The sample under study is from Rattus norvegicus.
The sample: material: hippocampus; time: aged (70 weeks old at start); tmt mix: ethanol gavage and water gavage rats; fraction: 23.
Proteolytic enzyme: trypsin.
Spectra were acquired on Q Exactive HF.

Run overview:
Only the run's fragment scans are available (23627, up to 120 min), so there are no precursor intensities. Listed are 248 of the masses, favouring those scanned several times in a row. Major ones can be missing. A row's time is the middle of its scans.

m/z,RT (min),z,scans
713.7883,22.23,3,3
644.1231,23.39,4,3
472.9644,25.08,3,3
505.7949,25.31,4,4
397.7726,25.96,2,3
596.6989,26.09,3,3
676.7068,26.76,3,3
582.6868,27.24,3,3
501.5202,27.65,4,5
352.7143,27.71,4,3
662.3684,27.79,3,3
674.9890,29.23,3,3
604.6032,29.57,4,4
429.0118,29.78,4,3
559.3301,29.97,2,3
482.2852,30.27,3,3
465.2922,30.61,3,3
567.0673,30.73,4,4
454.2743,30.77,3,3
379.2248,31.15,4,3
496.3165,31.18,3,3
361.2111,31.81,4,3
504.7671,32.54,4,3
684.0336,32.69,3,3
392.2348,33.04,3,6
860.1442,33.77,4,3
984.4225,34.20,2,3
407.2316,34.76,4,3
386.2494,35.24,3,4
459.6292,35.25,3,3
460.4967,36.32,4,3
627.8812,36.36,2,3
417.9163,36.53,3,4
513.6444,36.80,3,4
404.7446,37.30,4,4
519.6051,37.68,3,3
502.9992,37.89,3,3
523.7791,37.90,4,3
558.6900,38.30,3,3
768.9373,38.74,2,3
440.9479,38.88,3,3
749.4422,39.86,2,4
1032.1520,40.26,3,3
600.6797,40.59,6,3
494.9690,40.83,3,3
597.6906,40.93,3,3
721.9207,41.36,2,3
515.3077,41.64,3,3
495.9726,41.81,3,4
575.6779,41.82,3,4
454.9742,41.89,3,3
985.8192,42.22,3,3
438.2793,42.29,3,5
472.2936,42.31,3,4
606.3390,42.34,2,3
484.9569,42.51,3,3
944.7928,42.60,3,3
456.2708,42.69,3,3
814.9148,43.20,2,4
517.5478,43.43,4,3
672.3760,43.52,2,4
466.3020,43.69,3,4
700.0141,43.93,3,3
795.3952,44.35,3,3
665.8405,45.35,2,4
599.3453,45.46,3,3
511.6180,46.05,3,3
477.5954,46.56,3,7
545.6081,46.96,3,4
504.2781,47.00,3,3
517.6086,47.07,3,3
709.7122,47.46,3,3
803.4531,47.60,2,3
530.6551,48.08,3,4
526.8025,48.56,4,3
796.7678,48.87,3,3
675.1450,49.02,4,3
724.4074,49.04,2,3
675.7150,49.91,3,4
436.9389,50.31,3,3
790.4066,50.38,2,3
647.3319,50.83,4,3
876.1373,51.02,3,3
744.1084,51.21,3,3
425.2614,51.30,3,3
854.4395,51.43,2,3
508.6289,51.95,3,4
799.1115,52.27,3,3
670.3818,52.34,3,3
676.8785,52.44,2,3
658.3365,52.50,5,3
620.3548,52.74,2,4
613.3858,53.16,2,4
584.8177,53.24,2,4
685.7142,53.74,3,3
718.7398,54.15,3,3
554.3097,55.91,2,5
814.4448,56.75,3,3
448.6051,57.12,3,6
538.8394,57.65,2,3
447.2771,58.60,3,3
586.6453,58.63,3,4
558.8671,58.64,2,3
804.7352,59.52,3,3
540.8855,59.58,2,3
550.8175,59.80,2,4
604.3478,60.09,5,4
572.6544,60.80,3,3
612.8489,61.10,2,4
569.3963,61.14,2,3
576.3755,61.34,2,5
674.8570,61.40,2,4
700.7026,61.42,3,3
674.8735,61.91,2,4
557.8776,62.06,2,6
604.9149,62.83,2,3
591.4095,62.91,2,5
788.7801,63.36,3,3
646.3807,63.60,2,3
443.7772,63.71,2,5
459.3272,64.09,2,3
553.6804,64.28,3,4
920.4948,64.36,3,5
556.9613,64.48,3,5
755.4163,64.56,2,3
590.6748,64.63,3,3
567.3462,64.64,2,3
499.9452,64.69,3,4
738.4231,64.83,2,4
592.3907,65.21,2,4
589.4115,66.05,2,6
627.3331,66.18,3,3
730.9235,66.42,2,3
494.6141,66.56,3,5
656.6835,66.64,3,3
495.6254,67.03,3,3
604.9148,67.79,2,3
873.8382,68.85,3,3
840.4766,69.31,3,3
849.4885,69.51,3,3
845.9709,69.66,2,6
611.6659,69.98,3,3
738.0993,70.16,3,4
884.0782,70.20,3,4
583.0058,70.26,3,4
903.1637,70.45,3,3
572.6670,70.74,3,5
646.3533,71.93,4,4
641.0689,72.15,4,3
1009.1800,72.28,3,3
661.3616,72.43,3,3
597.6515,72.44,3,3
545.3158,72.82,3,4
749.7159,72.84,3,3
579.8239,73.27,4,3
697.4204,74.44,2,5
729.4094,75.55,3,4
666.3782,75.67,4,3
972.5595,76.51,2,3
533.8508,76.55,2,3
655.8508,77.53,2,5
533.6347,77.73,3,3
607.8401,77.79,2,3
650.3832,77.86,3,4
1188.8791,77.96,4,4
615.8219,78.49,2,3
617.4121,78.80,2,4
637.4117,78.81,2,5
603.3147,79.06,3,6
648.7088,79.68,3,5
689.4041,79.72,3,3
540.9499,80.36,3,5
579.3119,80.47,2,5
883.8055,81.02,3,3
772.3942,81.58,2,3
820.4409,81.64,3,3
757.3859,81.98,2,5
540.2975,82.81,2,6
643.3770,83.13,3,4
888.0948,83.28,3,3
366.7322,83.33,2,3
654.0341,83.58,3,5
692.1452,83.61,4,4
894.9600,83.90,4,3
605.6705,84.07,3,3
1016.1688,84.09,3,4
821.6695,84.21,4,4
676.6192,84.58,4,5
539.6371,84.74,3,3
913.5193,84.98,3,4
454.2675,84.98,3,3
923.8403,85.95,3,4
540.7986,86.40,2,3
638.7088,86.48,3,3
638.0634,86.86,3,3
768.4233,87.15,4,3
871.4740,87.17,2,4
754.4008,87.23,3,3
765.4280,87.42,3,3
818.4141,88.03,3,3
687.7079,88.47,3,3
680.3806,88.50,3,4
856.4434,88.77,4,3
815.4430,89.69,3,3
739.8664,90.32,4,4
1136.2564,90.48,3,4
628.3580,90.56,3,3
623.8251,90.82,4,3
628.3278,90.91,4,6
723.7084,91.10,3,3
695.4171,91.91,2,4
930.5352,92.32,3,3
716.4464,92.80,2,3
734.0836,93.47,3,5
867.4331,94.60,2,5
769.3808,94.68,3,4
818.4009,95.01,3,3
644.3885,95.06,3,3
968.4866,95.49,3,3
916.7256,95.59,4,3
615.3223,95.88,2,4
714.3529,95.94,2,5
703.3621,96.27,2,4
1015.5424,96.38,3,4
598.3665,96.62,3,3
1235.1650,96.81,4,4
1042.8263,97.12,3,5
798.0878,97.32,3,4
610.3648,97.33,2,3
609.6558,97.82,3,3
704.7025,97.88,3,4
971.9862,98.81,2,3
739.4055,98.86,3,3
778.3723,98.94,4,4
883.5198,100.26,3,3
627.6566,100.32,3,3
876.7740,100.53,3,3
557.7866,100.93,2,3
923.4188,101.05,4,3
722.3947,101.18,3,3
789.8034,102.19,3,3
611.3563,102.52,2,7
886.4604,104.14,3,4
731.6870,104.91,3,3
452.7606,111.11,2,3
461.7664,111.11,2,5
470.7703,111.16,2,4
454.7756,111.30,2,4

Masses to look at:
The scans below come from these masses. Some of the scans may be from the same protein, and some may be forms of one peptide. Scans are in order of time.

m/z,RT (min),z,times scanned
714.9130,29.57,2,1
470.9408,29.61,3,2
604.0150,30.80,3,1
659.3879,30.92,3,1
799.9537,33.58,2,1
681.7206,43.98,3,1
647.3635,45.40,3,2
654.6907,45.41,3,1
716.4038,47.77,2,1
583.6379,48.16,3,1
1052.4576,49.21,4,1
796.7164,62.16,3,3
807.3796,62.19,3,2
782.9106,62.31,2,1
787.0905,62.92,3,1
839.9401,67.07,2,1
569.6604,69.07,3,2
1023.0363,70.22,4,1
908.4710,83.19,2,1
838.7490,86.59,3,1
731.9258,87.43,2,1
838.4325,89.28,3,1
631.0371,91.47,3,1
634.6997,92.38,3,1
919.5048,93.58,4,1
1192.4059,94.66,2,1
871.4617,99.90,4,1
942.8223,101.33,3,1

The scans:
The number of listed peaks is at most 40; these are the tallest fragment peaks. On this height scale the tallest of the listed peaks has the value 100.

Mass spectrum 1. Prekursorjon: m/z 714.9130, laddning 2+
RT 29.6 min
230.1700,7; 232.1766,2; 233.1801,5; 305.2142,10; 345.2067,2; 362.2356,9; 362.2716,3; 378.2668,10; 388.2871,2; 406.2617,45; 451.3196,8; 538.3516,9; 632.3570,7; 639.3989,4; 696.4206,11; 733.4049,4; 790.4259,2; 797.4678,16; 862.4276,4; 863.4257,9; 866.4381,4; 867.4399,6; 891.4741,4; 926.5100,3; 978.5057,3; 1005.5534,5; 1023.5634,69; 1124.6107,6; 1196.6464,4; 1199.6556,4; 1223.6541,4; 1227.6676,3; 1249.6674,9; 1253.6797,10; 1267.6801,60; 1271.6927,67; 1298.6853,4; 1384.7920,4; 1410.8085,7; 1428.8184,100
Explained peaks: {"451.32": "y1 +K(tmtpro)", "538.35": "y2 +S", "639.40": "y3 +T", "696.42": "y4 +G", "797.47": "y5 +T", "926.51": "y6 +E", "1023.56": "y7 +P", "406.26": "b1 +(tmtpro)-T", "632.36": "b3 +PE", "733.40": "b4 +T", "790.43": "b5 +G", "891.47": "b6 +T", "978.51": "b7 +S", "1005.55": "y7-H2O", "378.27": "a1", "1428.82": "prec", "305.21": "tag ion"}
Proposed peptide: (tmtpro)-TPETGTSK(tmtpro), 0.99

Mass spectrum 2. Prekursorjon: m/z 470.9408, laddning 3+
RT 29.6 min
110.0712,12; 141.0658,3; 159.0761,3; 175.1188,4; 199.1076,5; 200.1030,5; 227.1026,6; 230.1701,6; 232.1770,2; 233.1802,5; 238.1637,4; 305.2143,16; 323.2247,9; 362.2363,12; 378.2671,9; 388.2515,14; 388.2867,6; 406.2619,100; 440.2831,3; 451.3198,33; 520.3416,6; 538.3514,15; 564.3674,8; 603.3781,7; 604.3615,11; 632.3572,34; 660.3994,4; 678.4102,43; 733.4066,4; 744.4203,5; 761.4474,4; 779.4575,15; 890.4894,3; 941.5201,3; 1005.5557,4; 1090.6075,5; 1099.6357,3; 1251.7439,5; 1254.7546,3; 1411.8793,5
Against scan 1, the neutral mass is about 18.01 Da lighter. Shared peaks include scan 1's b1, b3, b4, y1 and y2. Shifted by that mass: scan 1's y4 to 678.41, y5 to 779.46, y7 to 1005.56.
Explained peaks: {"451.32": "y1 +K(tmtpro)", "538.35": "y2 +S", "678.41": "y4 +GT(-h2o)", "779.46": "y5 +T", "1005.56": "y7 +PE", "406.26": "b1 +(tmtpro)-T", "632.36": "b3 +PE", "733.41": "b4 +T", "520.34": "y2-H2O", "603.38": "y3-H2O", "660.40": "y4-H2O", "761.45": "y5-H2O", "890.49": "y6-H2O", "378.27": "a1", "604.36": "a3", "141.07": "int. GT(-h2o)", "159.08": "int. TG", "199.11": "int. PE-CO", "227.10": "int. PE", "305.21": "tag ion"}
Proposed peptide: (tmtpro)-TPETGT(-h2o)SK(tmtpro), 0.85; else another sequence or form, 0.15

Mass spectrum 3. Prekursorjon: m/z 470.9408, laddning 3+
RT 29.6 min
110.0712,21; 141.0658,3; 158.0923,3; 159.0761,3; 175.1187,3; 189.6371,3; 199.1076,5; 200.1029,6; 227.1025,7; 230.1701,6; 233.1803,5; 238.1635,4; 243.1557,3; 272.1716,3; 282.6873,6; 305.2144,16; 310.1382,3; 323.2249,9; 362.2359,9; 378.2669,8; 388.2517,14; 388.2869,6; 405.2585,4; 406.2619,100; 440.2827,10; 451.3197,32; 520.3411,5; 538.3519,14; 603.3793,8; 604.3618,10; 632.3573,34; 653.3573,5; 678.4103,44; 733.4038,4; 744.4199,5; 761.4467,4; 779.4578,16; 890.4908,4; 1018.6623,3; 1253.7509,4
Same precursor as scan 2 and at about the same time. Shared peaks include scan 2's b1, b3, b4, y1, y2, y4 and y5.
Explained peaks: {"451.32": "y1 +K(tmtpro)", "538.35": "y2 +S", "678.41": "y4 +GT(-h2o)", "779.46": "y5 +T", "406.26": "b1 +(tmtpro)-T", "632.36": "b3 +PE", "733.40": "b4 +T", "520.34": "y2-H2O", "603.38": "y3-H2O", "761.45": "y5-H2O", "890.49": "y6-H2O", "378.27": "a1", "604.36": "a3", "141.07": "int. GT(-h2o)", "159.08": "int. TG", "199.11": "int. PE-CO", "227.10": "int. PE", "305.21": "tag ion"}
Proposed peptide: (tmtpro)-TPETGT(-h2o)SK(tmtpro), 0.85; else (tmtpro)-TPETGTS(-h2o)K(tmtpro), 0.05

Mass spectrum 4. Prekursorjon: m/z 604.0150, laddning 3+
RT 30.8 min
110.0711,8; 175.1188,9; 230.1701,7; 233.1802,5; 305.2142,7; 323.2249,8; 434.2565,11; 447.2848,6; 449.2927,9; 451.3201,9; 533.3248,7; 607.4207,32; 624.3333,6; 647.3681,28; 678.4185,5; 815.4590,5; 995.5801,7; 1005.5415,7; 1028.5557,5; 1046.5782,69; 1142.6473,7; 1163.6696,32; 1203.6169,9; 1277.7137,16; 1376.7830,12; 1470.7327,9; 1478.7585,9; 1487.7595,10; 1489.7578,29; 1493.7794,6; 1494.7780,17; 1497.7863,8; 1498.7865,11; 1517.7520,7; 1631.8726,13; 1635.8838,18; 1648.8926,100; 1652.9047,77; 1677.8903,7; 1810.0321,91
Explained peaks: {"175.12": "y1 +R", "607.42": "y2 +K(tmtpro)", "995.58": "y6", "1163.67": "y8 +PA", "1277.71": "y9 +N", "1376.78": "y10 +V", "434.26": "b1 +(tmtpro)-E", "533.32": "b2 +V", "647.37": "b3 +N", "815.46": "b5 +PA", "1203.62": "b9", "1810.03": "prec", "305.21": "tag ion"}
Proposed peptide: (tmtpro)-EVNPAATTDK(tmtpro)R, 0.99

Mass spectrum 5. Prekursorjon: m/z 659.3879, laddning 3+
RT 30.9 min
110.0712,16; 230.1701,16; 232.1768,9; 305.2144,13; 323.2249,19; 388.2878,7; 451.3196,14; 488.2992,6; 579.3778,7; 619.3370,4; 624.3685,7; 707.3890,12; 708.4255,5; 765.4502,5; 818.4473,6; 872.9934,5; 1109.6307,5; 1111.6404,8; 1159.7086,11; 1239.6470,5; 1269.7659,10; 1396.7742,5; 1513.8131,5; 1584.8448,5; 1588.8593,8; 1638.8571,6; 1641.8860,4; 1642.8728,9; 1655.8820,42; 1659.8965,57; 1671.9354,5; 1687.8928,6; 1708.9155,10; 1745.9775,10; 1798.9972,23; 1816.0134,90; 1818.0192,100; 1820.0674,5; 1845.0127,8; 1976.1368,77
Explained peaks: {"451.32": "y1 +K(tmtpro)", "579.38": "y2 +Q", "708.43": "y3 +E", "1269.77": "y5 +EK(tmtpro)", "707.39": "b4", "1976.14": "prec", "305.21": "tag ion"}
Proposed peptide: (tmtpro)-STVDEK(tmtpro)EQK(tmtpro), 0.90

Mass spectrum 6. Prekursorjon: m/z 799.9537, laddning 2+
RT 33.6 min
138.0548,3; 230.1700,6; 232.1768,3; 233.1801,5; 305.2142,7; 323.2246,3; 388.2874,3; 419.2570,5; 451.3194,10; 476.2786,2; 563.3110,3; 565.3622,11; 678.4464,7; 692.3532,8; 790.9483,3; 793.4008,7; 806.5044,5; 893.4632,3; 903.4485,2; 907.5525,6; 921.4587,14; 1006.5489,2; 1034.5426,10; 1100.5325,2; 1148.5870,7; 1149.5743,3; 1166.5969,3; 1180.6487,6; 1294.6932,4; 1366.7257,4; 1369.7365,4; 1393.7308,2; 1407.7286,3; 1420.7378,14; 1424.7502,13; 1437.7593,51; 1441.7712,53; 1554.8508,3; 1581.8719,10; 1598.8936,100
Explained peaks: {"451.32": "y1 +K(tmtpro)", "565.36": "y2 +N", "678.45": "y3 +L", "806.50": "y4 +Q", "907.55": "y5 +T", "1180.65": "y8 +GSE", "419.26": "b1 +(tmtpro)-N", "476.28": "b2 +G", "563.31": "b3 +S", "692.35": "b4 +E", "793.40": "b5 +T", "921.46": "b6 +Q", "1034.54": "b7 +L", "1148.59": "b8 +N", "903.45": "b6-H2O", "893.46": "a6", "1006.55": "a7", "790.95": "prec-H2O(2+)", "1598.89": "prec", "305.21": "tag ion"}
Proposed peptide: (tmtpro)-NGSETQLNK(tmtpro), 0.99

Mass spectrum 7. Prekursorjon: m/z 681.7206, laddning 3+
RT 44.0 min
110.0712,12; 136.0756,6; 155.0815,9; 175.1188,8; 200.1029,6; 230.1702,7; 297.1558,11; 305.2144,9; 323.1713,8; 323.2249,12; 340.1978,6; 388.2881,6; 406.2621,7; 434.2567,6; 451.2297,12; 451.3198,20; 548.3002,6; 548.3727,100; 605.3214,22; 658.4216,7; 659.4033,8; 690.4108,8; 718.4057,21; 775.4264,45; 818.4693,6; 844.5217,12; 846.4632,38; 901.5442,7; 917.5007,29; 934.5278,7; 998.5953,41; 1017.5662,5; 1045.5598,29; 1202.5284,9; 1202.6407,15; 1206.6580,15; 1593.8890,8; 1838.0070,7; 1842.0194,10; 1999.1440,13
Explained peaks: {"451.32": "y1 +K(tmtpro)", "548.37": "y2 +P", "844.52": "y5 +PAQ", "901.54": "y6 +G", "998.60": "y7 +P", "434.26": "b1 +(tmtpro)-E", "548.30": "b2 +N", "605.32": "b3 +G", "718.41": "b4 +L", "775.43": "b5 +G", "846.46": "b6 +A", "917.50": "b7 +A", "1045.56": "b8 +Q", "658.42": "y3-H2O", "659.40": "y3-NH3", "406.26": "a1", "690.41": "a4", "818.47": "a6", "1017.57": "a8", "155.08": "int. PG", "200.10": "int. AQ", "297.16": "int. AQP", "323.17": "int. PGPA", "451.23": "int. PGPAQ", "305.21": "tag ion"}
Proposed peptide: (tmtpro)-ENGLGAAQPGPAQPK(tmtpro), 0.99

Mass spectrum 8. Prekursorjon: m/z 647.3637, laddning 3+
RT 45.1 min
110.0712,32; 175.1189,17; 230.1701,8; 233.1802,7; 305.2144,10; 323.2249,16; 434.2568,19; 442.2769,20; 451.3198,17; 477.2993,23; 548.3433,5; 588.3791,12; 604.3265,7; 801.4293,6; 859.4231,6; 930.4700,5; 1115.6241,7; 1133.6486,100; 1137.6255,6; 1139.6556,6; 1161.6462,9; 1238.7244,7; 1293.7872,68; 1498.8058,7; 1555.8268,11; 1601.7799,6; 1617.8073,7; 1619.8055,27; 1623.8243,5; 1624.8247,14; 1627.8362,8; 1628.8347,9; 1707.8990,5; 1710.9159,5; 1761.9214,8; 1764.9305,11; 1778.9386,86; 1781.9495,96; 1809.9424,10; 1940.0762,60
Explained peaks: {"175.12": "y1 +R", "442.28": "y4 +GPL", "801.43": "y7 +VME", "930.47": "y8 +E", "1139.66": "b5", "1238.72": "b6 +V", "1498.81": "b8 +ME", "1555.83": "b9 +G", "1940.08": "prec", "305.21": "tag ion"}
Proposed peptide: (tmtpro)-SGK(tmtpro)EEVMEGPLR, 0.90

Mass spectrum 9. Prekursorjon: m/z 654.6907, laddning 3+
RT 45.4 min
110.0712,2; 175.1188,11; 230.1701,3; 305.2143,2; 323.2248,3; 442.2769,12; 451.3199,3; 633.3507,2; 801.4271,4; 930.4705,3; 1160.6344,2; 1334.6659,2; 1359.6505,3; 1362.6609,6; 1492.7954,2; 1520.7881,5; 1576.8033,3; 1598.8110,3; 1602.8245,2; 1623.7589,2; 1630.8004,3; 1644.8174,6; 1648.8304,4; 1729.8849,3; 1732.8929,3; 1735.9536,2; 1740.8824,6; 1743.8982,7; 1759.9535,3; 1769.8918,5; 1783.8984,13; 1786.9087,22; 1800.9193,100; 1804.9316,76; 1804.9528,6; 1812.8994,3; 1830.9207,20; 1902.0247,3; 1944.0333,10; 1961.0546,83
Explained peaks: {"175.12": "y1 +R", "442.28": "y4 +GPL", "801.43": "y7 +VME", "930.47": "y8 +E", "1520.79": "b8", "1492.80": "a8", "305.21": "tag ion"}
Proposed peptide: (tmtpro)-SGK(tmtpro)EEVMEGPLR, carrying a sodium ion in place of a proton (+21.982 Da) at an undetermined site, 0.40; else another sequence or form, 0.60

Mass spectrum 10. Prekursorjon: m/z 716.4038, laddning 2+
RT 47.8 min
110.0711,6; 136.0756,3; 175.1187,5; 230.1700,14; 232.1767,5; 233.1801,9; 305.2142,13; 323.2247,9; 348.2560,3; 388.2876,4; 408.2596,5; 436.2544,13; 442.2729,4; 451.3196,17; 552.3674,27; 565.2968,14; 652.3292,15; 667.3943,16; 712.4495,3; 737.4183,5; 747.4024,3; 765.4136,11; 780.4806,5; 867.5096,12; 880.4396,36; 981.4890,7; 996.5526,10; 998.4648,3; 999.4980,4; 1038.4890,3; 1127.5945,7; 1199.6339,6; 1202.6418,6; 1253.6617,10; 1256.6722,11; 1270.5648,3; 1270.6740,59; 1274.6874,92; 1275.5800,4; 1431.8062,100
Explained peaks: {"451.32": "y1 +K(tmtpro)", "552.37": "y2 +T", "667.39": "y3 +D", "780.48": "y4 +I", "867.51": "y5 +S", "996.55": "y6 +E", "436.25": "b1 +(tmtpro)-M", "565.30": "b2 +E", "652.33": "b3 +S", "765.41": "b4 +I", "880.44": "b5 +D", "981.49": "b6 +T", "747.40": "b4-H2O", "408.26": "a1", "737.42": "a4", "1431.81": "prec", "305.21": "tag ion"}
Proposed peptide: (tmtpro)-MESIDTK(tmtpro), 0.99

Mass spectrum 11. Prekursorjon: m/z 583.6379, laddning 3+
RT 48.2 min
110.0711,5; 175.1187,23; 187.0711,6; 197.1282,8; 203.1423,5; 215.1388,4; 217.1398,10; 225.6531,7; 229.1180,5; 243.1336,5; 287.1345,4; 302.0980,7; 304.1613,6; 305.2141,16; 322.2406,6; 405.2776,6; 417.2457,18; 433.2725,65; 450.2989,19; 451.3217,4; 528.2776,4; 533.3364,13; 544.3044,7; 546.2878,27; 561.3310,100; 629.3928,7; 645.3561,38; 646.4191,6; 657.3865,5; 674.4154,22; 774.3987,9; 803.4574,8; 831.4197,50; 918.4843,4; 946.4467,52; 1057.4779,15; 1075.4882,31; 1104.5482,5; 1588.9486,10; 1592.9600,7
Explained peaks: {"175.12": "y1 +R", "304.16": "y2 +E", "417.25": "y3 +I", "546.29": "y4 +E", "645.36": "y5 +V", "774.40": "y6 +E", "831.42": "y7 +G", "946.45": "y8 +D", "1075.49": "y9 +E", "433.27": "b1 +(tmtpro)-Q", "561.33": "b2 +Q", "674.42": "b3 +L", "803.46": "b4 +E", "918.48": "b5 +D", "1104.55": "b7 +GE", "287.13": "y2-NH3", "528.28": "y4-H2O", "1057.48": "y9-H2O", "544.30": "b2-NH3", "657.39": "b3-NH3", "405.28": "a1", "533.34": "a2", "646.42": "a3", "187.07": "int. GE", "215.14": "int. LE-CO", "229.12": "int. EV", "243.13": "int. LE", "302.10": "int. EDG", "305.21": "tag ion"}
Proposed peptide: (tmtpro)-QQLEDGEVEIER, 0.99

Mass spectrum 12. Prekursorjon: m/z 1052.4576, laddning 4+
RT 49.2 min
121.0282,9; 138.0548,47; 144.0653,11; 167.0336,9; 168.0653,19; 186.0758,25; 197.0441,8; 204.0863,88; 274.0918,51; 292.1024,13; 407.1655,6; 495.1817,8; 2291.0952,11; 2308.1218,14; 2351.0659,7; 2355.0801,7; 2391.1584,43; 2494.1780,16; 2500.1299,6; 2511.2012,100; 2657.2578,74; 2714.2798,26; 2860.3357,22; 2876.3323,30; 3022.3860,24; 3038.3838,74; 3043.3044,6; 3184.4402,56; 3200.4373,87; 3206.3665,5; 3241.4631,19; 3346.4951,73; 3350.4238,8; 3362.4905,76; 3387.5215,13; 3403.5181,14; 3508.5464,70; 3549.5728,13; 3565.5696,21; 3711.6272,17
Explained peaks: no ion series assigned
Proposed peptide: no peptide assigned

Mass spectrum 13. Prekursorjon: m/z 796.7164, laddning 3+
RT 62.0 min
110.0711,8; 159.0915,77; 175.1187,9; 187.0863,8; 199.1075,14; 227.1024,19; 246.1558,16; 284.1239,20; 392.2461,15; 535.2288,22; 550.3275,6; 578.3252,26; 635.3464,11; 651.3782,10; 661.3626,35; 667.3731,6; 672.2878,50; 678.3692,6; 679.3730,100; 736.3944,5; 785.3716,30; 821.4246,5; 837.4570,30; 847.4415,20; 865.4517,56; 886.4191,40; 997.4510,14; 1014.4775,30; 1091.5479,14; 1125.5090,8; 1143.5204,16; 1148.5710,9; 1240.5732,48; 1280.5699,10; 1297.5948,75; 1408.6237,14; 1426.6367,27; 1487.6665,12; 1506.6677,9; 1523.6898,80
Explained peaks: {"175.12": "y1 +R", "246.16": "y2 +A", "535.23": "y4 +C(cam)E", "672.29": "y5 +H", "785.37": "y6 +L", "886.42": "y7 +T", "1014.48": "y8 +Q", "1143.52": "y9 +E", "1240.57": "y10 +P", "1297.59": "y11 +G", "1426.64": "y12 +E", "1523.69": "y13 +P", "392.25": "b1 +(tmtpro)-S", "578.33": "b2 +W", "679.37": "b3 +T", "865.45": "b4 +W", "1091.55": "b6 +PE", "1148.57": "b7 +G", "997.45": "y8-NH3", "1125.51": "y9-H2O", "1280.57": "y11-NH3", "1408.62": "y12-H2O", "1506.67": "y13-NH3", "661.36": "b3-H2O", "847.44": "b4-H2O", "550.33": "a2", "651.38": "a3", "837.46": "a4", "199.11": "int. PE-CO", "227.10": "int. PE", "284.12": "int. PEG", "110.07": "H immonium", "159.09": "W immonium"}
Proposed peptide: (tmtpro)-SWTWPEGPEQTLHC(cam)EAR, 0.99

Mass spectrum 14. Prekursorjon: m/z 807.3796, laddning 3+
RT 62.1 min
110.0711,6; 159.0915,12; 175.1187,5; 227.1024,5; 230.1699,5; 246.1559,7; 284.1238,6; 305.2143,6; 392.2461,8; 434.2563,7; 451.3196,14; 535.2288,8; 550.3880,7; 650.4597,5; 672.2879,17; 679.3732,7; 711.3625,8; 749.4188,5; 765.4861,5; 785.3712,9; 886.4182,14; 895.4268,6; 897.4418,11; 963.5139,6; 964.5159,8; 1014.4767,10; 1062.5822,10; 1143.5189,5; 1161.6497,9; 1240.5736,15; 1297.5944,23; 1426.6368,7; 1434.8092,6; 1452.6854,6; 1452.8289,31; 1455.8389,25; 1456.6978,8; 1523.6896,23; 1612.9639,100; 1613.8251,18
Explained peaks: {"175.12": "y1 +R", "246.16": "y2 +A", "535.23": "y4 +C(cam)E", "672.29": "y5 +H", "785.37": "y6 +L", "886.42": "y7 +T", "1014.48": "y8 +Q", "1143.52": "y9 +E", "1240.57": "y10 +P", "1297.59": "y11 +G", "1426.64": "y12 +E", "1523.69": "y13 +P", "392.25": "b1 +(tmtpro)-S", "679.37": "b3 +WT", "897.44": "b4 +W(diox)", "284.12": "int. PEG", "110.07": "H immonium", "159.09": "W immonium", "305.21": "tag ion"}
Proposed peptide: (tmtpro)-SWTW(diox)PEGPEQTLHC(cam)EAR, 0.45; else (tmtpro)-SW(diox)TWPEGPEQTLHC(cam)EAR, 0.45

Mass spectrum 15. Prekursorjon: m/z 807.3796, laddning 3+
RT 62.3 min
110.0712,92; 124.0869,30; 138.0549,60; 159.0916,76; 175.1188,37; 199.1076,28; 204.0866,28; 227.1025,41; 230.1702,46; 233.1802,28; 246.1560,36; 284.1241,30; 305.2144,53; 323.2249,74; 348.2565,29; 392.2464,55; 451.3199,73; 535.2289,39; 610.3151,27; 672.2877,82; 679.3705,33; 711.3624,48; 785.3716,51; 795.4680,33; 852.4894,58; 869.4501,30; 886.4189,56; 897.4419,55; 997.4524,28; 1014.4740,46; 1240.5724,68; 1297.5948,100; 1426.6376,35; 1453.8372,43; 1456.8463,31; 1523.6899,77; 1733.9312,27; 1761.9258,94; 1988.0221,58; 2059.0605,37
Against scan 13, this peptide measures about 31.99 Da heavier. Shared peaks include scan 13's y5, y6, y7, y8, y10, y11, y12 and y13. Moved by the same mass: that scan's b2 to 610.32, b3 to 711.36, b4 to 897.44.
Explained peaks: {"175.12": "y1 +R", "246.16": "y2 +A", "535.23": "y4 +C(cam)E", "672.29": "y5 +H", "785.37": "y6 +L", "886.42": "y7 +T", "1014.47": "y8 +Q", "1240.57": "y10 +PE", "1297.59": "y11 +G", "1426.64": "y12 +E", "1523.69": "y13 +P", "392.25": "b1 +(tmtpro)-S", "610.32": "b2 +W(diox)", "711.36": "b3 +T", "897.44": "b4 +W", "997.45": "y8-NH3", "869.45": "a4", "199.11": "int. PE-CO", "227.10": "int. PE", "284.12": "int. PEG", "110.07": "H immonium", "159.09": "W immonium", "305.21": "tag ion"}
Proposed peptide: (tmtpro)-SW(diox)TWPEGPEQTLHC(cam)EAR, 0.90

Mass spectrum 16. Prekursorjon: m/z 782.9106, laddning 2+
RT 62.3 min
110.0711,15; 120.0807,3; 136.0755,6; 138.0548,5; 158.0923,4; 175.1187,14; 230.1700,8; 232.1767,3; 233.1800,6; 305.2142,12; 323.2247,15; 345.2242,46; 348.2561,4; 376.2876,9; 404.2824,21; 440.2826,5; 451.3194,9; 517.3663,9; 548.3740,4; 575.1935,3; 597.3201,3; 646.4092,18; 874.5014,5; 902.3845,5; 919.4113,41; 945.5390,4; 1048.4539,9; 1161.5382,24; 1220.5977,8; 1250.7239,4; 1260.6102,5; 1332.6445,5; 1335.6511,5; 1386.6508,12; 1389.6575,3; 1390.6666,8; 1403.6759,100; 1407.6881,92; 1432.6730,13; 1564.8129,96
Explained peaks: {"175.12": "y1 +R", "345.22": "y3 +GL", "919.41": "y8", "1048.45": "y9 +E", "1161.54": "y10 +I", "404.28": "b1 +(tmtpro)-V", "517.37": "b2 +I", "646.41": "b3 +E", "874.50": "b5 +PM", "945.54": "b6 +A", "1220.60": "b8 +C(cam)D", "158.09": "y1-NH3", "902.38": "y8-NH3", "376.29": "a1", "1564.81": "prec", "575.19": "int. PMAC(cam)D", "305.21": "tag ion"}
Proposed peptide: (tmtpro)-VIEPMAC(cam)DGLR, 0.99

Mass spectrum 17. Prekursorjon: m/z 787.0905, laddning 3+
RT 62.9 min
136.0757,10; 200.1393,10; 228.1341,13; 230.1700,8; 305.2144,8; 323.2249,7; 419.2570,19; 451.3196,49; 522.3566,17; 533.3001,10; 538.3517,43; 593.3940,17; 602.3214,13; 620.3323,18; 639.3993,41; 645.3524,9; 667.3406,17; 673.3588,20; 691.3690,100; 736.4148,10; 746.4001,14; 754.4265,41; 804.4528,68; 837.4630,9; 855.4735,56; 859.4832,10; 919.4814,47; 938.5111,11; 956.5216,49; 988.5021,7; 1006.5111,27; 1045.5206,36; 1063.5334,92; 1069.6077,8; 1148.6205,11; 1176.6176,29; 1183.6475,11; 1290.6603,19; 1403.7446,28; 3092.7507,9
Explained peaks: {"451.32": "y1 +K(tmtpro)", "538.35": "y2 +S", "639.40": "y3 +T", "754.43": "y4 +D", "855.47": "y5 +T", "956.52": "y6 +T", "1069.61": "y7 +L", "1183.65": "y8 +N", "419.26": "b1 +(tmtpro)-N", "533.30": "b2 +N", "620.33": "b3 +S", "691.37": "b4 +A", "804.45": "b5 +I", "919.48": "b6 +D", "1006.51": "b7 +S", "1063.53": "b8 +G", "1176.62": "b9 +I", "1290.66": "b10 +N", "1403.74": "b11 +L", "736.41": "y4-H2O", "837.46": "y5-H2O", "938.51": "y6-H2O", "602.32": "b3-H2O", "673.36": "b4-H2O", "988.50": "b7-H2O", "1045.52": "b8-H2O", "1148.62": "a9", "200.14": "int. IN-CO", "228.13": "int. IN", "305.21": "tag ion"}
Proposed peptide: (tmtpro)-NNSAIDSGINLTTDTSK(tmtpro), 0.99

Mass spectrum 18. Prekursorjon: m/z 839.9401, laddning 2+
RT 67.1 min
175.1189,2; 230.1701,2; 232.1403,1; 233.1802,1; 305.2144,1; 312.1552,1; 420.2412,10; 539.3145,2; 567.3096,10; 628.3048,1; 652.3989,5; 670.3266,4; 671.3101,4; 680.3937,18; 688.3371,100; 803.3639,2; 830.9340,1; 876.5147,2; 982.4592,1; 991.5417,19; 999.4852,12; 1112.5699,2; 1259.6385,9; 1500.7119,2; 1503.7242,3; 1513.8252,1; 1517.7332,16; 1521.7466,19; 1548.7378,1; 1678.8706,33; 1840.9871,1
Explained peaks: {"175.12": "y1 +R", "232.14": "y2 +G", "688.34": "y7", "803.36": "y8 +D", "999.49": "y10 +PV", "1112.57": "y11 +L", "1259.64": "y12 +F", "420.24": "b1 +(tmtpro)-D", "567.31": "b2 +F", "680.39": "b3 +L", "876.51": "b5 +PV", "991.54": "b6 +D", "670.33": "y7-H2O", "671.31": "y7-NH3", "982.46": "y10-NH3", "539.31": "a2", "652.40": "a3", "830.93": "prec-H2O(2+)", "1678.87": "prec", "312.16": "int. PVD", "305.21": "tag ion"}
Proposed peptide: (tmtpro)-DFLPVDPSASNGR, 0.70; else (tmtpro)-DFLPVDPASSNGR, 0.30

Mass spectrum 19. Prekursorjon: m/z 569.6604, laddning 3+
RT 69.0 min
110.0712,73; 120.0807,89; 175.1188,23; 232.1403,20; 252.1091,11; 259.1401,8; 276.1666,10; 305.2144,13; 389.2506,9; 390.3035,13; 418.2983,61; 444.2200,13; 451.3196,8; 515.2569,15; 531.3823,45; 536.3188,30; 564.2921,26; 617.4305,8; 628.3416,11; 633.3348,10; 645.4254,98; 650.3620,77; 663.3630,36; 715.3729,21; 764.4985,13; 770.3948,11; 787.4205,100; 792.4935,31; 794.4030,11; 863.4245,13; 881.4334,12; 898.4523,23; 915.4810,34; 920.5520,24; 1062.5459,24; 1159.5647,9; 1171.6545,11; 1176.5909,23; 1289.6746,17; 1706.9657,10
Explained peaks: {"175.12": "y1 +R", "276.17": "y2 +T", "389.25": "y3 +I", "536.32": "y4 +F", "650.36": "y5 +N", "787.42": "y6 +H", "915.48": "y7 +Q", "1062.55": "y8 +F", "1176.59": "y9 +N", "1289.67": "y10 +L", "418.30": "b1 +(tmtpro)-L", "531.38": "b2 +L", "645.43": "b3 +N", "792.49": "b4 +F", "920.55": "b5 +Q", "1171.65": "b7 +HN", "259.14": "y2-NH3", "633.33": "y5-NH3", "770.39": "y6-NH3", "898.45": "y7-NH3", "1159.56": "y9-NH3", "390.30": "a1", "617.43": "a3", "764.50": "a4", "1706.97": "prec", "252.11": "int. HN", "110.07": "H immonium", "120.08": "F immonium", "305.21": "tag ion"}
Proposed peptide: (tmtpro)-LLNFQHNFITR, 0.99

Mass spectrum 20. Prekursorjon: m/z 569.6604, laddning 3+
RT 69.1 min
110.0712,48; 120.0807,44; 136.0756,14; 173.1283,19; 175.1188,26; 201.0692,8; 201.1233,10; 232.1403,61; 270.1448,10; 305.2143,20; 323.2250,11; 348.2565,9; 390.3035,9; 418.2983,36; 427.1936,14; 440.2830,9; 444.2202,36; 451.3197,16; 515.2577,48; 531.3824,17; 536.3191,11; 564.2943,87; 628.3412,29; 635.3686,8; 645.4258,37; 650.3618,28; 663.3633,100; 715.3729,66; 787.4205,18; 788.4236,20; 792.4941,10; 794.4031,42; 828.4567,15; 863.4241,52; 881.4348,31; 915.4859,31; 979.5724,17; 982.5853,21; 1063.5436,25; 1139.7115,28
Same precursor as scan 19 and at about the same time. Shared peaks include that scan's b2, b3, b4, y1, y4, y5, y6 and y7.
Explained peaks: {"175.12": "y1 +R", "536.32": "y4 +FIT", "650.36": "y5 +N", "787.42": "y6 +H", "915.49": "y7 +Q", "418.30": "b1 +(tmtpro)-L", "531.38": "b2 +L", "645.43": "b3 +N", "792.49": "b4 +F", "390.30": "a1", "110.07": "H immonium", "120.08": "F immonium", "305.21": "tag ion"}
Proposed peptide: (tmtpro)-LLNFQHNFITR, 0.99

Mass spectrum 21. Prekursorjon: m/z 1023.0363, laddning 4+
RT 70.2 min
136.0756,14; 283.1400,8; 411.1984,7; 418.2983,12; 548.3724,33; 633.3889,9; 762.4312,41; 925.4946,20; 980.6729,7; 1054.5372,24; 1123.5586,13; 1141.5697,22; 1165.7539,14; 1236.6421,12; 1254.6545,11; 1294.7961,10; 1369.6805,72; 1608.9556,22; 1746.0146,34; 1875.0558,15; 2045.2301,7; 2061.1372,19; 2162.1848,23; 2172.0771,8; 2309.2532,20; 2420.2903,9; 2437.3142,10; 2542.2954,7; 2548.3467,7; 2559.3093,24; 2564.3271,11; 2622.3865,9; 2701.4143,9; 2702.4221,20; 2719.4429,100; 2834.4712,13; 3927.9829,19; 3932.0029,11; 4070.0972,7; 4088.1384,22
Explained peaks: {"548.37": "y2 +PK(tmtpro)", "980.67": "y3 +K(tmtpro)", "1165.75": "y5 +AN", "1294.80": "y6 +E", "1608.96": "y9 +SNL", "1746.01": "y10 +H", "1875.06": "y11 +E", "2061.14": "y12 +W", "2162.18": "y13 +T", "2309.25": "y14 +F", "2437.31": "y15 +Q", "2622.39": "y17 +GQ", "2719.44": "y18 +P", "2834.47": "y19 +D", "418.30": "b1 +(tmtpro)-L", "633.39": "b3 +SQ", "762.43": "b4 +E", "925.49": "b5 +Y", "1054.54": "b6 +E", "1141.57": "b7 +S", "1254.65": "b8 +I", "1369.68": "b9 +D", "2420.29": "y15-NH3", "2548.35": "y16-NH3", "2701.41": "y18-H2O", "2702.42": "y18-NH3", "1123.56": "b7-H2O", "1236.64": "b8-H2O", "4088.14": "prec", "283.14": "int. PGQ", "411.20": "int. PGQQ", "136.08": "Y immonium"}
Proposed peptide: (tmtpro)-LSQEYESIDPGQQFTWEHSNLEANK(tmtpro)PK(tmtpro) isolated at M+1, 0.99

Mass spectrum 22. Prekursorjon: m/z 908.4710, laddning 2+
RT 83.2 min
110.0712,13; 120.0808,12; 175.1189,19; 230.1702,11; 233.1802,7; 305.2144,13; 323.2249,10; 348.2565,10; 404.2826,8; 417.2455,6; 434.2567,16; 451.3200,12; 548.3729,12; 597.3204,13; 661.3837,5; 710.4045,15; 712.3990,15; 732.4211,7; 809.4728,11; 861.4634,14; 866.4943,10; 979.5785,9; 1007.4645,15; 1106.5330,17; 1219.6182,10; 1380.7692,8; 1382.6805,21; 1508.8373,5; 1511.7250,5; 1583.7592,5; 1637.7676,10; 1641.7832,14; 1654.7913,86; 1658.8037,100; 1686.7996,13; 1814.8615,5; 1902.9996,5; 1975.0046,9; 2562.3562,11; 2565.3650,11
Explained peaks: {"175.12": "y1 +R", "417.25": "y3 +IE", "1007.46": "y8", "1106.53": "y9 +V", "1219.62": "y10 +I", "1382.68": "y11 +Y", "434.26": "b1 +(tmtpro)-E", "597.32": "b2 +Y", "710.40": "b3 +I", "809.47": "b4 +V", "866.49": "b5 +G", "979.58": "b6 +L", "305.21": "tag ion"}
Proposed peptide: (tmtpro)-EYIVGLC(cam)MEIER, 0.99

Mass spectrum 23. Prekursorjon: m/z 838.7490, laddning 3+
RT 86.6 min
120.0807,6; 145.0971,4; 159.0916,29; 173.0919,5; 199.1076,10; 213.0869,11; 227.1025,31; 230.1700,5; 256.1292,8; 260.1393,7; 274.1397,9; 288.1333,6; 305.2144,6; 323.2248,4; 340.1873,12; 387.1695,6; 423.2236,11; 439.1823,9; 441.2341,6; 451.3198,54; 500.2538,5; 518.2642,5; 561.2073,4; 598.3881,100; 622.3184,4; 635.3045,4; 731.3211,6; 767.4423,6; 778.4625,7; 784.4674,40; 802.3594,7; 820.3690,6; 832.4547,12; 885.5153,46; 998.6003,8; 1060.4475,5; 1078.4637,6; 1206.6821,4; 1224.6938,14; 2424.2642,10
Explained peaks: {"451.32": "y1 +K(tmtpro)", "598.39": "y2 +F", "784.47": "y3 +W", "885.52": "y4 +T", "998.60": "y5 +I", "1224.69": "y7 +PE", "173.09": "b2 +TA", "274.14": "b3 +T", "518.26": "b5 +ML", "820.37": "b8 +C(cam)AA", "1078.46": "b11 +SGN", "767.44": "y3-NH3", "1206.68": "y7-H2O", "256.13": "b3-H2O", "387.17": "b4-H2O", "500.25": "b5-H2O", "731.32": "b7-H2O", "802.36": "b8-H2O", "1060.45": "b11-H2O", "145.10": "a2", "199.11": "int. PE-CO", "213.09": "int. PD", "227.10": "int. PE", "260.14": "int. TW-CO", "288.13": "int. TW", "340.19": "int. PEI", "439.18": "int. PDPE", "441.23": "int. PEIT", "120.08": "F immonium", "159.09": "W immonium", "305.21": "tag ion"}
Proposed peptide: TATMLC(cam)AASGNPDPEITWFK(tmtpro), 0.99

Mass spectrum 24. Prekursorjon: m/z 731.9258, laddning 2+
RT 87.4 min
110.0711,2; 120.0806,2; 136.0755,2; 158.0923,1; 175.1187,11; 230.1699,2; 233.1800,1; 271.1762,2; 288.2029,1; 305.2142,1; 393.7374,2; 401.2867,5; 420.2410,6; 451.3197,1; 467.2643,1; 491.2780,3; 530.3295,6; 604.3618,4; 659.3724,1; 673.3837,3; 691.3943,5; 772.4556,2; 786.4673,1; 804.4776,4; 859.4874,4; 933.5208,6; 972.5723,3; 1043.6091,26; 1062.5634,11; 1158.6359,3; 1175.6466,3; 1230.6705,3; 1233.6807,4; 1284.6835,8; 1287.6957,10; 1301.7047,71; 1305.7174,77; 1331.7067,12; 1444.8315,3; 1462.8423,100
Explained peaks: {"175.12": "y1 +R", "288.20": "y2 +L", "401.29": "y3 +I", "530.33": "y4 +E", "659.37": "y5 +E", "772.46": "y6 +L", "859.49": "y7 +S", "972.57": "y8 +L", "1043.61": "y9 +A", "420.24": "b1 +(tmtpro)-D", "491.28": "b2 +A", "604.36": "b3 +L", "691.39": "b4 +S", "804.48": "b5 +L", "933.52": "b6 +E", "1062.56": "b7 +E", "1175.65": "b8 +I", "158.09": "y1-NH3", "271.18": "y2-NH3", "673.38": "b4-H2O", "786.47": "b5-H2O", "1462.84": "prec", "305.21": "tag ion"}
Proposed peptide: (tmtpro)-DALSLEEILR, 0.99

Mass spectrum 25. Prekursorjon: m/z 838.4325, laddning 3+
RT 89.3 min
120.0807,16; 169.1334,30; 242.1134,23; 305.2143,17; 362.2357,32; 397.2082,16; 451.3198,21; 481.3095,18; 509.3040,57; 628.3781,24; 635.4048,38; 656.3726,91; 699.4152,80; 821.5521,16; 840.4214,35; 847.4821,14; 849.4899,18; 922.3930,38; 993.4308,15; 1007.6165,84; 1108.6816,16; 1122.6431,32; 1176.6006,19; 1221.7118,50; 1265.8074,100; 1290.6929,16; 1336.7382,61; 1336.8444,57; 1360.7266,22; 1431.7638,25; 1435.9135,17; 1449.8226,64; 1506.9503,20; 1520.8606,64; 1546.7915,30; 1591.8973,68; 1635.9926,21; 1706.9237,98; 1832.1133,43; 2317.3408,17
Explained peaks: {"451.32": "y1 +K(tmtpro)", "821.55": "y4 +TLR", "1007.62": "y6 +GE", "1122.64": "y7 +D", "1221.71": "y8 +V", "1336.74": "y9 +D", "1449.82": "y10 +L", "1520.86": "y11 +A", "1591.90": "y12 +A", "1706.92": "y13 +D", "362.24": "b1 +(tmtpro)-G", "509.30": "b2 +F", "656.37": "b3 +F", "922.39": "b5 +C(triox)D", "993.43": "b6 +A", "481.31": "a2", "628.38": "a3", "120.08": "F immonium", "305.21": "tag ion"}
Proposed peptide: (tmtpro)-GFFC(triox)DAALDVDGETLRK(tmtpro), 0.90

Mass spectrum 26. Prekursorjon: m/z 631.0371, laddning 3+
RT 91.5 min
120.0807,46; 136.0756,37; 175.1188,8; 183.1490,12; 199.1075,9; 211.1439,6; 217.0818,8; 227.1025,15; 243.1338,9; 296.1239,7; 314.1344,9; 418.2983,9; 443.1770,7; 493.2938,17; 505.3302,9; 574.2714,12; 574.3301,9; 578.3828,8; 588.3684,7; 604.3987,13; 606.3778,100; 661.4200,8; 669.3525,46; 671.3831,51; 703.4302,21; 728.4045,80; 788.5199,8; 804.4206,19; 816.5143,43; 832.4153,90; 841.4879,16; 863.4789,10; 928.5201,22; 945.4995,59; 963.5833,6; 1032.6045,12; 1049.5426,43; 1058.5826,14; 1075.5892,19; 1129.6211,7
Explained peaks: {"175.12": "y1 +R", "574.33": "y5", "671.38": "y6 +P", "728.40": "y7 +G", "841.49": "y8 +L", "928.52": "y9 +S", "1075.59": "y10 +F", "493.29": "b2 +(tmtpro)-ST", "606.38": "b3 +L", "703.43": "b4 +P", "816.51": "b5 +I", "963.58": "b6 +F", "588.37": "b3-H2O", "1032.60": "b7-H2O", "578.38": "a3", "788.52": "a5", "183.15": "int. LP-CO", "211.14": "int. LP", "120.08": "F immonium"}
Proposed peptide: (tmtpro)-STLPIFSLGPSALQR, 0.99

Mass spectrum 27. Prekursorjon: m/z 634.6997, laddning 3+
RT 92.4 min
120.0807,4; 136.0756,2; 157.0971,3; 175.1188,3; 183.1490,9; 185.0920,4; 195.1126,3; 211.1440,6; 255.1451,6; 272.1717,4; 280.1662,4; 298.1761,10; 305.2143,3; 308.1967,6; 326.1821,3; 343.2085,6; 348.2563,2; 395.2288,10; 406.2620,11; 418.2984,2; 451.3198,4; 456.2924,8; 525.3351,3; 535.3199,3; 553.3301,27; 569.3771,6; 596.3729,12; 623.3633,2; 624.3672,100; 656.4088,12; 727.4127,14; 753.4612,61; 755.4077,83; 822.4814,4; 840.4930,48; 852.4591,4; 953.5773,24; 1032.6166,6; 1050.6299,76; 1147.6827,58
Explained peaks: {"175.12": "y1 +R", "272.17": "y2 +P", "343.21": "y3 +A", "456.29": "y4 +I", "569.38": "y5 +L", "656.41": "y6 +S", "753.46": "y7 +P", "840.49": "y8 +S", "953.58": "y9 +L", "1050.63": "y10 +P", "1147.68": "y11 +P", "406.26": "b1 +(tmtpro)-T", "553.33": "b2 +F", "624.37": "b3 +A", "755.41": "b4 +M", "852.46": "b5 +P", "255.15": "y2-NH3", "326.18": "y3-NH3", "822.48": "y8-H2O", "1032.62": "y10-H2O", "535.32": "b2-H2O", "525.34": "a2", "596.37": "a3", "727.41": "a4", "157.10": "int. SP-CO", "183.15": "int. PL-CO", "185.09": "int. SP", "195.11": "int. PP", "211.14": "int. PL", "280.17": "int. PLS-H2O", "298.18": "int. PLS", "308.20": "int. PPL", "395.23": "int. PPLS", "120.08": "F immonium", "305.21": "tag ion"}
Proposed peptide: (tmtpro)-TFAMPPLSPSLIAPR, 0.99

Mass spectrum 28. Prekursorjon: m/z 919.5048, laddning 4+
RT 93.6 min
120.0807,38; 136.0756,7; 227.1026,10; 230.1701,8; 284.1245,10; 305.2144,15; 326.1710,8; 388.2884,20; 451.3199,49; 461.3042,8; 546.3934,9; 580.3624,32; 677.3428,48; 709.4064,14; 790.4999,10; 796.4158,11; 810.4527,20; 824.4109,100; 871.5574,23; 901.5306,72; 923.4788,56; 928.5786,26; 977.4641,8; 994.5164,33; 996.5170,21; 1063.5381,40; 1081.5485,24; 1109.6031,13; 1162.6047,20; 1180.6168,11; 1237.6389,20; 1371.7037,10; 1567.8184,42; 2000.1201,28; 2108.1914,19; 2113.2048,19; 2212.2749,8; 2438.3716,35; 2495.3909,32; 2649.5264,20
Explained peaks: {"451.32": "y1 +K(tmtpro)", "580.36": "y2 +E", "709.41": "y3 +E", "810.45": "y4 +T", "996.52": "y6 +GE", "1109.60": "y7 +L", "1371.70": "y9 +FD", "1567.82": "y11 +PV", "2000.12": "y12 +K(tmtpro)", "2113.20": "y13 +I", "2212.27": "y14 +V", "2438.37": "y16 +PE", "2495.39": "y17 +G", "677.34": "b3 +(tmtpro)-EEN", "824.41": "b4 +F", "923.48": "b5 +V", "994.52": "b6 +A", "1081.55": "b7 +S", "1180.62": "b8 +V", "1237.64": "b9 +G", "2108.19": "b14", "1063.54": "b7-H2O", "1162.60": "b8-H2O", "796.42": "a4", "227.10": "int. PE", "284.12": "int. GPE", "326.17": "int. PEV", "546.39": "int. IK(tmtpro)", "871.56": "int. PEVIK(tmtpro)", "120.08": "F immonium", "305.21": "tag ion"}
Proposed peptide: (tmtpro)-EENFVASVGPEVIK(tmtpro)PVFDLGETEEK(tmtpro), 0.99

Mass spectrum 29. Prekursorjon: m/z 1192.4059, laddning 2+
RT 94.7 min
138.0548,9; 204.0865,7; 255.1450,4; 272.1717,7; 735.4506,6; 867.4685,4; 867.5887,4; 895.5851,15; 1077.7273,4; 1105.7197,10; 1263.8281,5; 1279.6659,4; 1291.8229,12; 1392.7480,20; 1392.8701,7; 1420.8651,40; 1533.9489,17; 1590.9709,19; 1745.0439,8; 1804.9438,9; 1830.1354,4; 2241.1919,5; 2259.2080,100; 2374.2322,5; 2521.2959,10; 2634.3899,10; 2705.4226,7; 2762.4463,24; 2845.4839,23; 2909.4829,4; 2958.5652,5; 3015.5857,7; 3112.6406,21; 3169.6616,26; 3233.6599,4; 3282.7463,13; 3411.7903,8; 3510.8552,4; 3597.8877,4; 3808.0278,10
Explained peaks: no ion series assigned
Proposed peptide: no confident match

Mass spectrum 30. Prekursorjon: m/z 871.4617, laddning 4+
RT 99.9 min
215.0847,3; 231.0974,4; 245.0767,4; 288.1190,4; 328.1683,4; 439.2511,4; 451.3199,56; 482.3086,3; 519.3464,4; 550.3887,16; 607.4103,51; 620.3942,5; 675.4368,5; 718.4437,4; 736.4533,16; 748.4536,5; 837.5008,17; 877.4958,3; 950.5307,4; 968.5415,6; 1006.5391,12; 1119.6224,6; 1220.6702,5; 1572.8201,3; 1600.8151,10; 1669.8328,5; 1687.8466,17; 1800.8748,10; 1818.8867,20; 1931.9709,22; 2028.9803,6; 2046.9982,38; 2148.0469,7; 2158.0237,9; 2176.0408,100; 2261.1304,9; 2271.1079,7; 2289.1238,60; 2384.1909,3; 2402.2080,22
Explained peaks: {"451.32": "y1 +K(tmtpro)", "550.39": "y2 +V", "607.41": "y3 +G", "736.45": "y4 +E", "837.50": "y5 +T", "968.54": "y6 +M", "519.35": "b2 +(tmtpro)-TL", "620.39": "b3 +T", "748.45": "b4 +Q", "877.50": "b5 +E", "1006.54": "b6 +E", "1119.62": "b7 +I", "1220.67": "b8 +T", "1600.82": "b11 +ENH", "1687.85": "b12 +S", "1818.89": "b13 +M", "1931.97": "b14 +L", "2047.00": "b15 +D", "2176.04": "b16 +E", "2289.12": "b17 +L", "2402.21": "b18 +L", "718.44": "y4-H2O", "950.53": "y6-H2O", "1669.83": "b12-H2O", "1800.87": "b13-H2O", "2028.98": "b15-H2O", "2158.02": "b16-H2O", "2271.11": "b17-H2O", "2384.19": "b18-H2O", "1572.82": "a11", "2148.05": "a16", "2261.13": "a17", "231.10": "int. TE", "245.08": "int. DE", "288.12": "int. TEG"}
Proposed peptide: (tmtpro)-TLTQEEITENHSMLDELLLMTEGVK(tmtpro), 0.99

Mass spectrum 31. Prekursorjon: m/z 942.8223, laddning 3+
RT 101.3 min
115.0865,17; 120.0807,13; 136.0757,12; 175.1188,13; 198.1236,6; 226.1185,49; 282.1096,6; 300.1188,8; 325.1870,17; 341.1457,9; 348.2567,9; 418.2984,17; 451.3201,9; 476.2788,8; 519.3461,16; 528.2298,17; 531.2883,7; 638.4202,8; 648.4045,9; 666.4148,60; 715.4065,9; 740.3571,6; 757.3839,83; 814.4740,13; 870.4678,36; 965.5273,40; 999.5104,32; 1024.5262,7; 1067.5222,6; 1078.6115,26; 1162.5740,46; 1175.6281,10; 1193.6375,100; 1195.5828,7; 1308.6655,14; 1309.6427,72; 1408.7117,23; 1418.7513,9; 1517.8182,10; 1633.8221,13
Explained peaks: {"175.12": "y1 +R", "531.29": "y4 +EVQ", "757.38": "y6 +PE", "870.47": "y7 +L", "999.51": "y8 +E", "1162.57": "y9 +Y", "1309.64": "y10 +F", "1408.71": "y11 +V", "1633.82": "y13 +PQ", "418.30": "b1 +(tmtpro)-L", "519.35": "b2 +T", "666.41": "b3 +F", "965.53": "b6 +PSD", "1078.61": "b7 +I", "1193.64": "b8 +D", "1418.75": "b10 +PQ", "1517.82": "b11 +V", "740.36": "y6-NH3", "648.40": "b3-H2O", "1175.63": "b8-H2O", "638.42": "a3", "198.12": "int. PQ-CO", "226.12": "int. PQ", "282.11": "int. PSD-H2O", "300.12": "int. PSD", "325.19": "int. PQV", "341.15": "int. DPQ", "528.23": "int. PSDID", "120.08": "F immonium", "136.08": "Y immonium"}
Proposed peptide: (tmtpro)-LTFPSDIDPQVFYELPEEVQR, 0.99

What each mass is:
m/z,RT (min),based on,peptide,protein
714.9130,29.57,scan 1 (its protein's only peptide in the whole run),(tmtpro)-TPETGTSK(tmtpro),Slc1a4 (rests on one peptide)
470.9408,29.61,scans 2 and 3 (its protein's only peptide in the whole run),(tmtpro)-TPETGT(-h2o)SK(tmtpro),Slc1a4 (rests on one peptide)
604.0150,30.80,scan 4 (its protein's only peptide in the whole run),(tmtpro)-EVNPAATTDK(tmtpro)R,Rassf5 (rests on one peptide)
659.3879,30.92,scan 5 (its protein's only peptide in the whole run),(tmtpro)-STVDEK(tmtpro)EQK(tmtpro),Map2k4 (rests on one peptide)
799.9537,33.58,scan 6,(tmtpro)-NGSETQLNK(tmtpro),Madd
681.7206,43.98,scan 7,(tmtpro)-ENGLGAAQPGPAQPK(tmtpro),Spire1
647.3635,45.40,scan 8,(tmtpro)-SGK(tmtpro)EEVMEGPLR,Icam5
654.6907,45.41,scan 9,"(tmtpro)-SGK(tmtpro)EEVMEGPLR plus a sodium ion in place of a proton (+21.982 Da), site not determined (only a guess)","Icam5, if the peptide is right"
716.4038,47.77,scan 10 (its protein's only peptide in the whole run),(tmtpro)-MESIDTK(tmtpro),Ythdc1 (rests on one peptide)
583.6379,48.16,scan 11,(tmtpro)-QQLEDGEVEIER,Rasgrf1
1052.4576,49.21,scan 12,no label,-
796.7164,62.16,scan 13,(tmtpro)-SWTWPEGPEQTLHC(cam)EAR,Icam5
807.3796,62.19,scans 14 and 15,(tmtpro)-SW(diox)TWPEGPEQTLHC(cam)EAR,Icam5
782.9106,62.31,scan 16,(tmtpro)-VIEPMAC(cam)DGLR,Atp2b2
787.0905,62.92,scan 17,(tmtpro)-NNSAIDSGINLTTDTSK(tmtpro),Atp2b2
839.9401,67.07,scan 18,(tmtpro)-DFLPVDPSASNGR (uncertain),"Ptprs, if the peptide is right"
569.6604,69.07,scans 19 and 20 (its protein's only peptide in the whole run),(tmtpro)-LLNFQHNFITR,Lrrc49 (rests on one peptide)
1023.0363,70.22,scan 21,(tmtpro)-LSQEYESIDPGQQFTWEHSNLEANK(tmtpro)PK(tmtpro) isolated at M+1,Ptprs
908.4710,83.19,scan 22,(tmtpro)-EYIVGLC(cam)MEIER,Copa
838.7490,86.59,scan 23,TATMLC(cam)AASGNPDPEITWFK(tmtpro),Ptprs
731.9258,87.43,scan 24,(tmtpro)-DALSLEEILR,Spire1
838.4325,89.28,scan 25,(tmtpro)-GFFC(triox)DAALDVDGETLRK(tmtpro),Icam5
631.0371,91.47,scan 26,(tmtpro)-STLPIFSLGPSALQR,Spire1
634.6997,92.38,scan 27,(tmtpro)-TFAMPPLSPSLIAPR,Icam5
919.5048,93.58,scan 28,(tmtpro)-EENFVASVGPEVIK(tmtpro)PVFDLGETEEK(tmtpro),Madd
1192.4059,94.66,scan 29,no label,-
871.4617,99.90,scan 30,(tmtpro)-TLTQEEITENHSMLDELLLMTEGVK(tmtpro),Rasgrf1
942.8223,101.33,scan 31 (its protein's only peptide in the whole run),(tmtpro)-LTFPSDIDPQVFYELPEEVQR,Poli (rests on one peptide)

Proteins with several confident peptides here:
- Scans 6 and 28: 2 peptides of MAP kinase-activating death domain protein (Madd, O08873). These scans cover residues 1092-1116 and 1456-1464 of its 1602 residues.
- Scans 7, 24 and 26: 3 peptides of Spire-type actin nucleation factor 1 (Spire1, A0A0G2JZR0). These scans cover residues 22-31, 421-435 and 676-690 of its 798 residues.
- Scans 8, 13, 14, 15, 25 and 27: 4 peptides of Intercellular adhesion molecule 5 (Icam5, D4A435). These scans cover residues 223-237, 380-396, 418-434 and 529-540 of its 917 residues. Scan 9 may belong here too.
- Scans 11 and 30: 2 peptides of Ras-specific guanine nucleotide-releasing factor 1 (Rasgrf1, P28818). These scans cover residues 162-173 and 977-1001 of its 1244 residues.
- Scans 16 and 17: 2 peptides of Plasma membrane calcium-transporting ATPase 2 (Atp2b2, P11506). These scans cover residues 660-670 and 1209-1225 of its 1243 residues.
- Scans 21 and 23: 2 peptides of Receptor-type tyrosine-protein phosphatase S (Ptprs, Q64605). These scans cover residues 151-170 and 1352-1378 of its 1907 residues. Scan 18 may belong here too.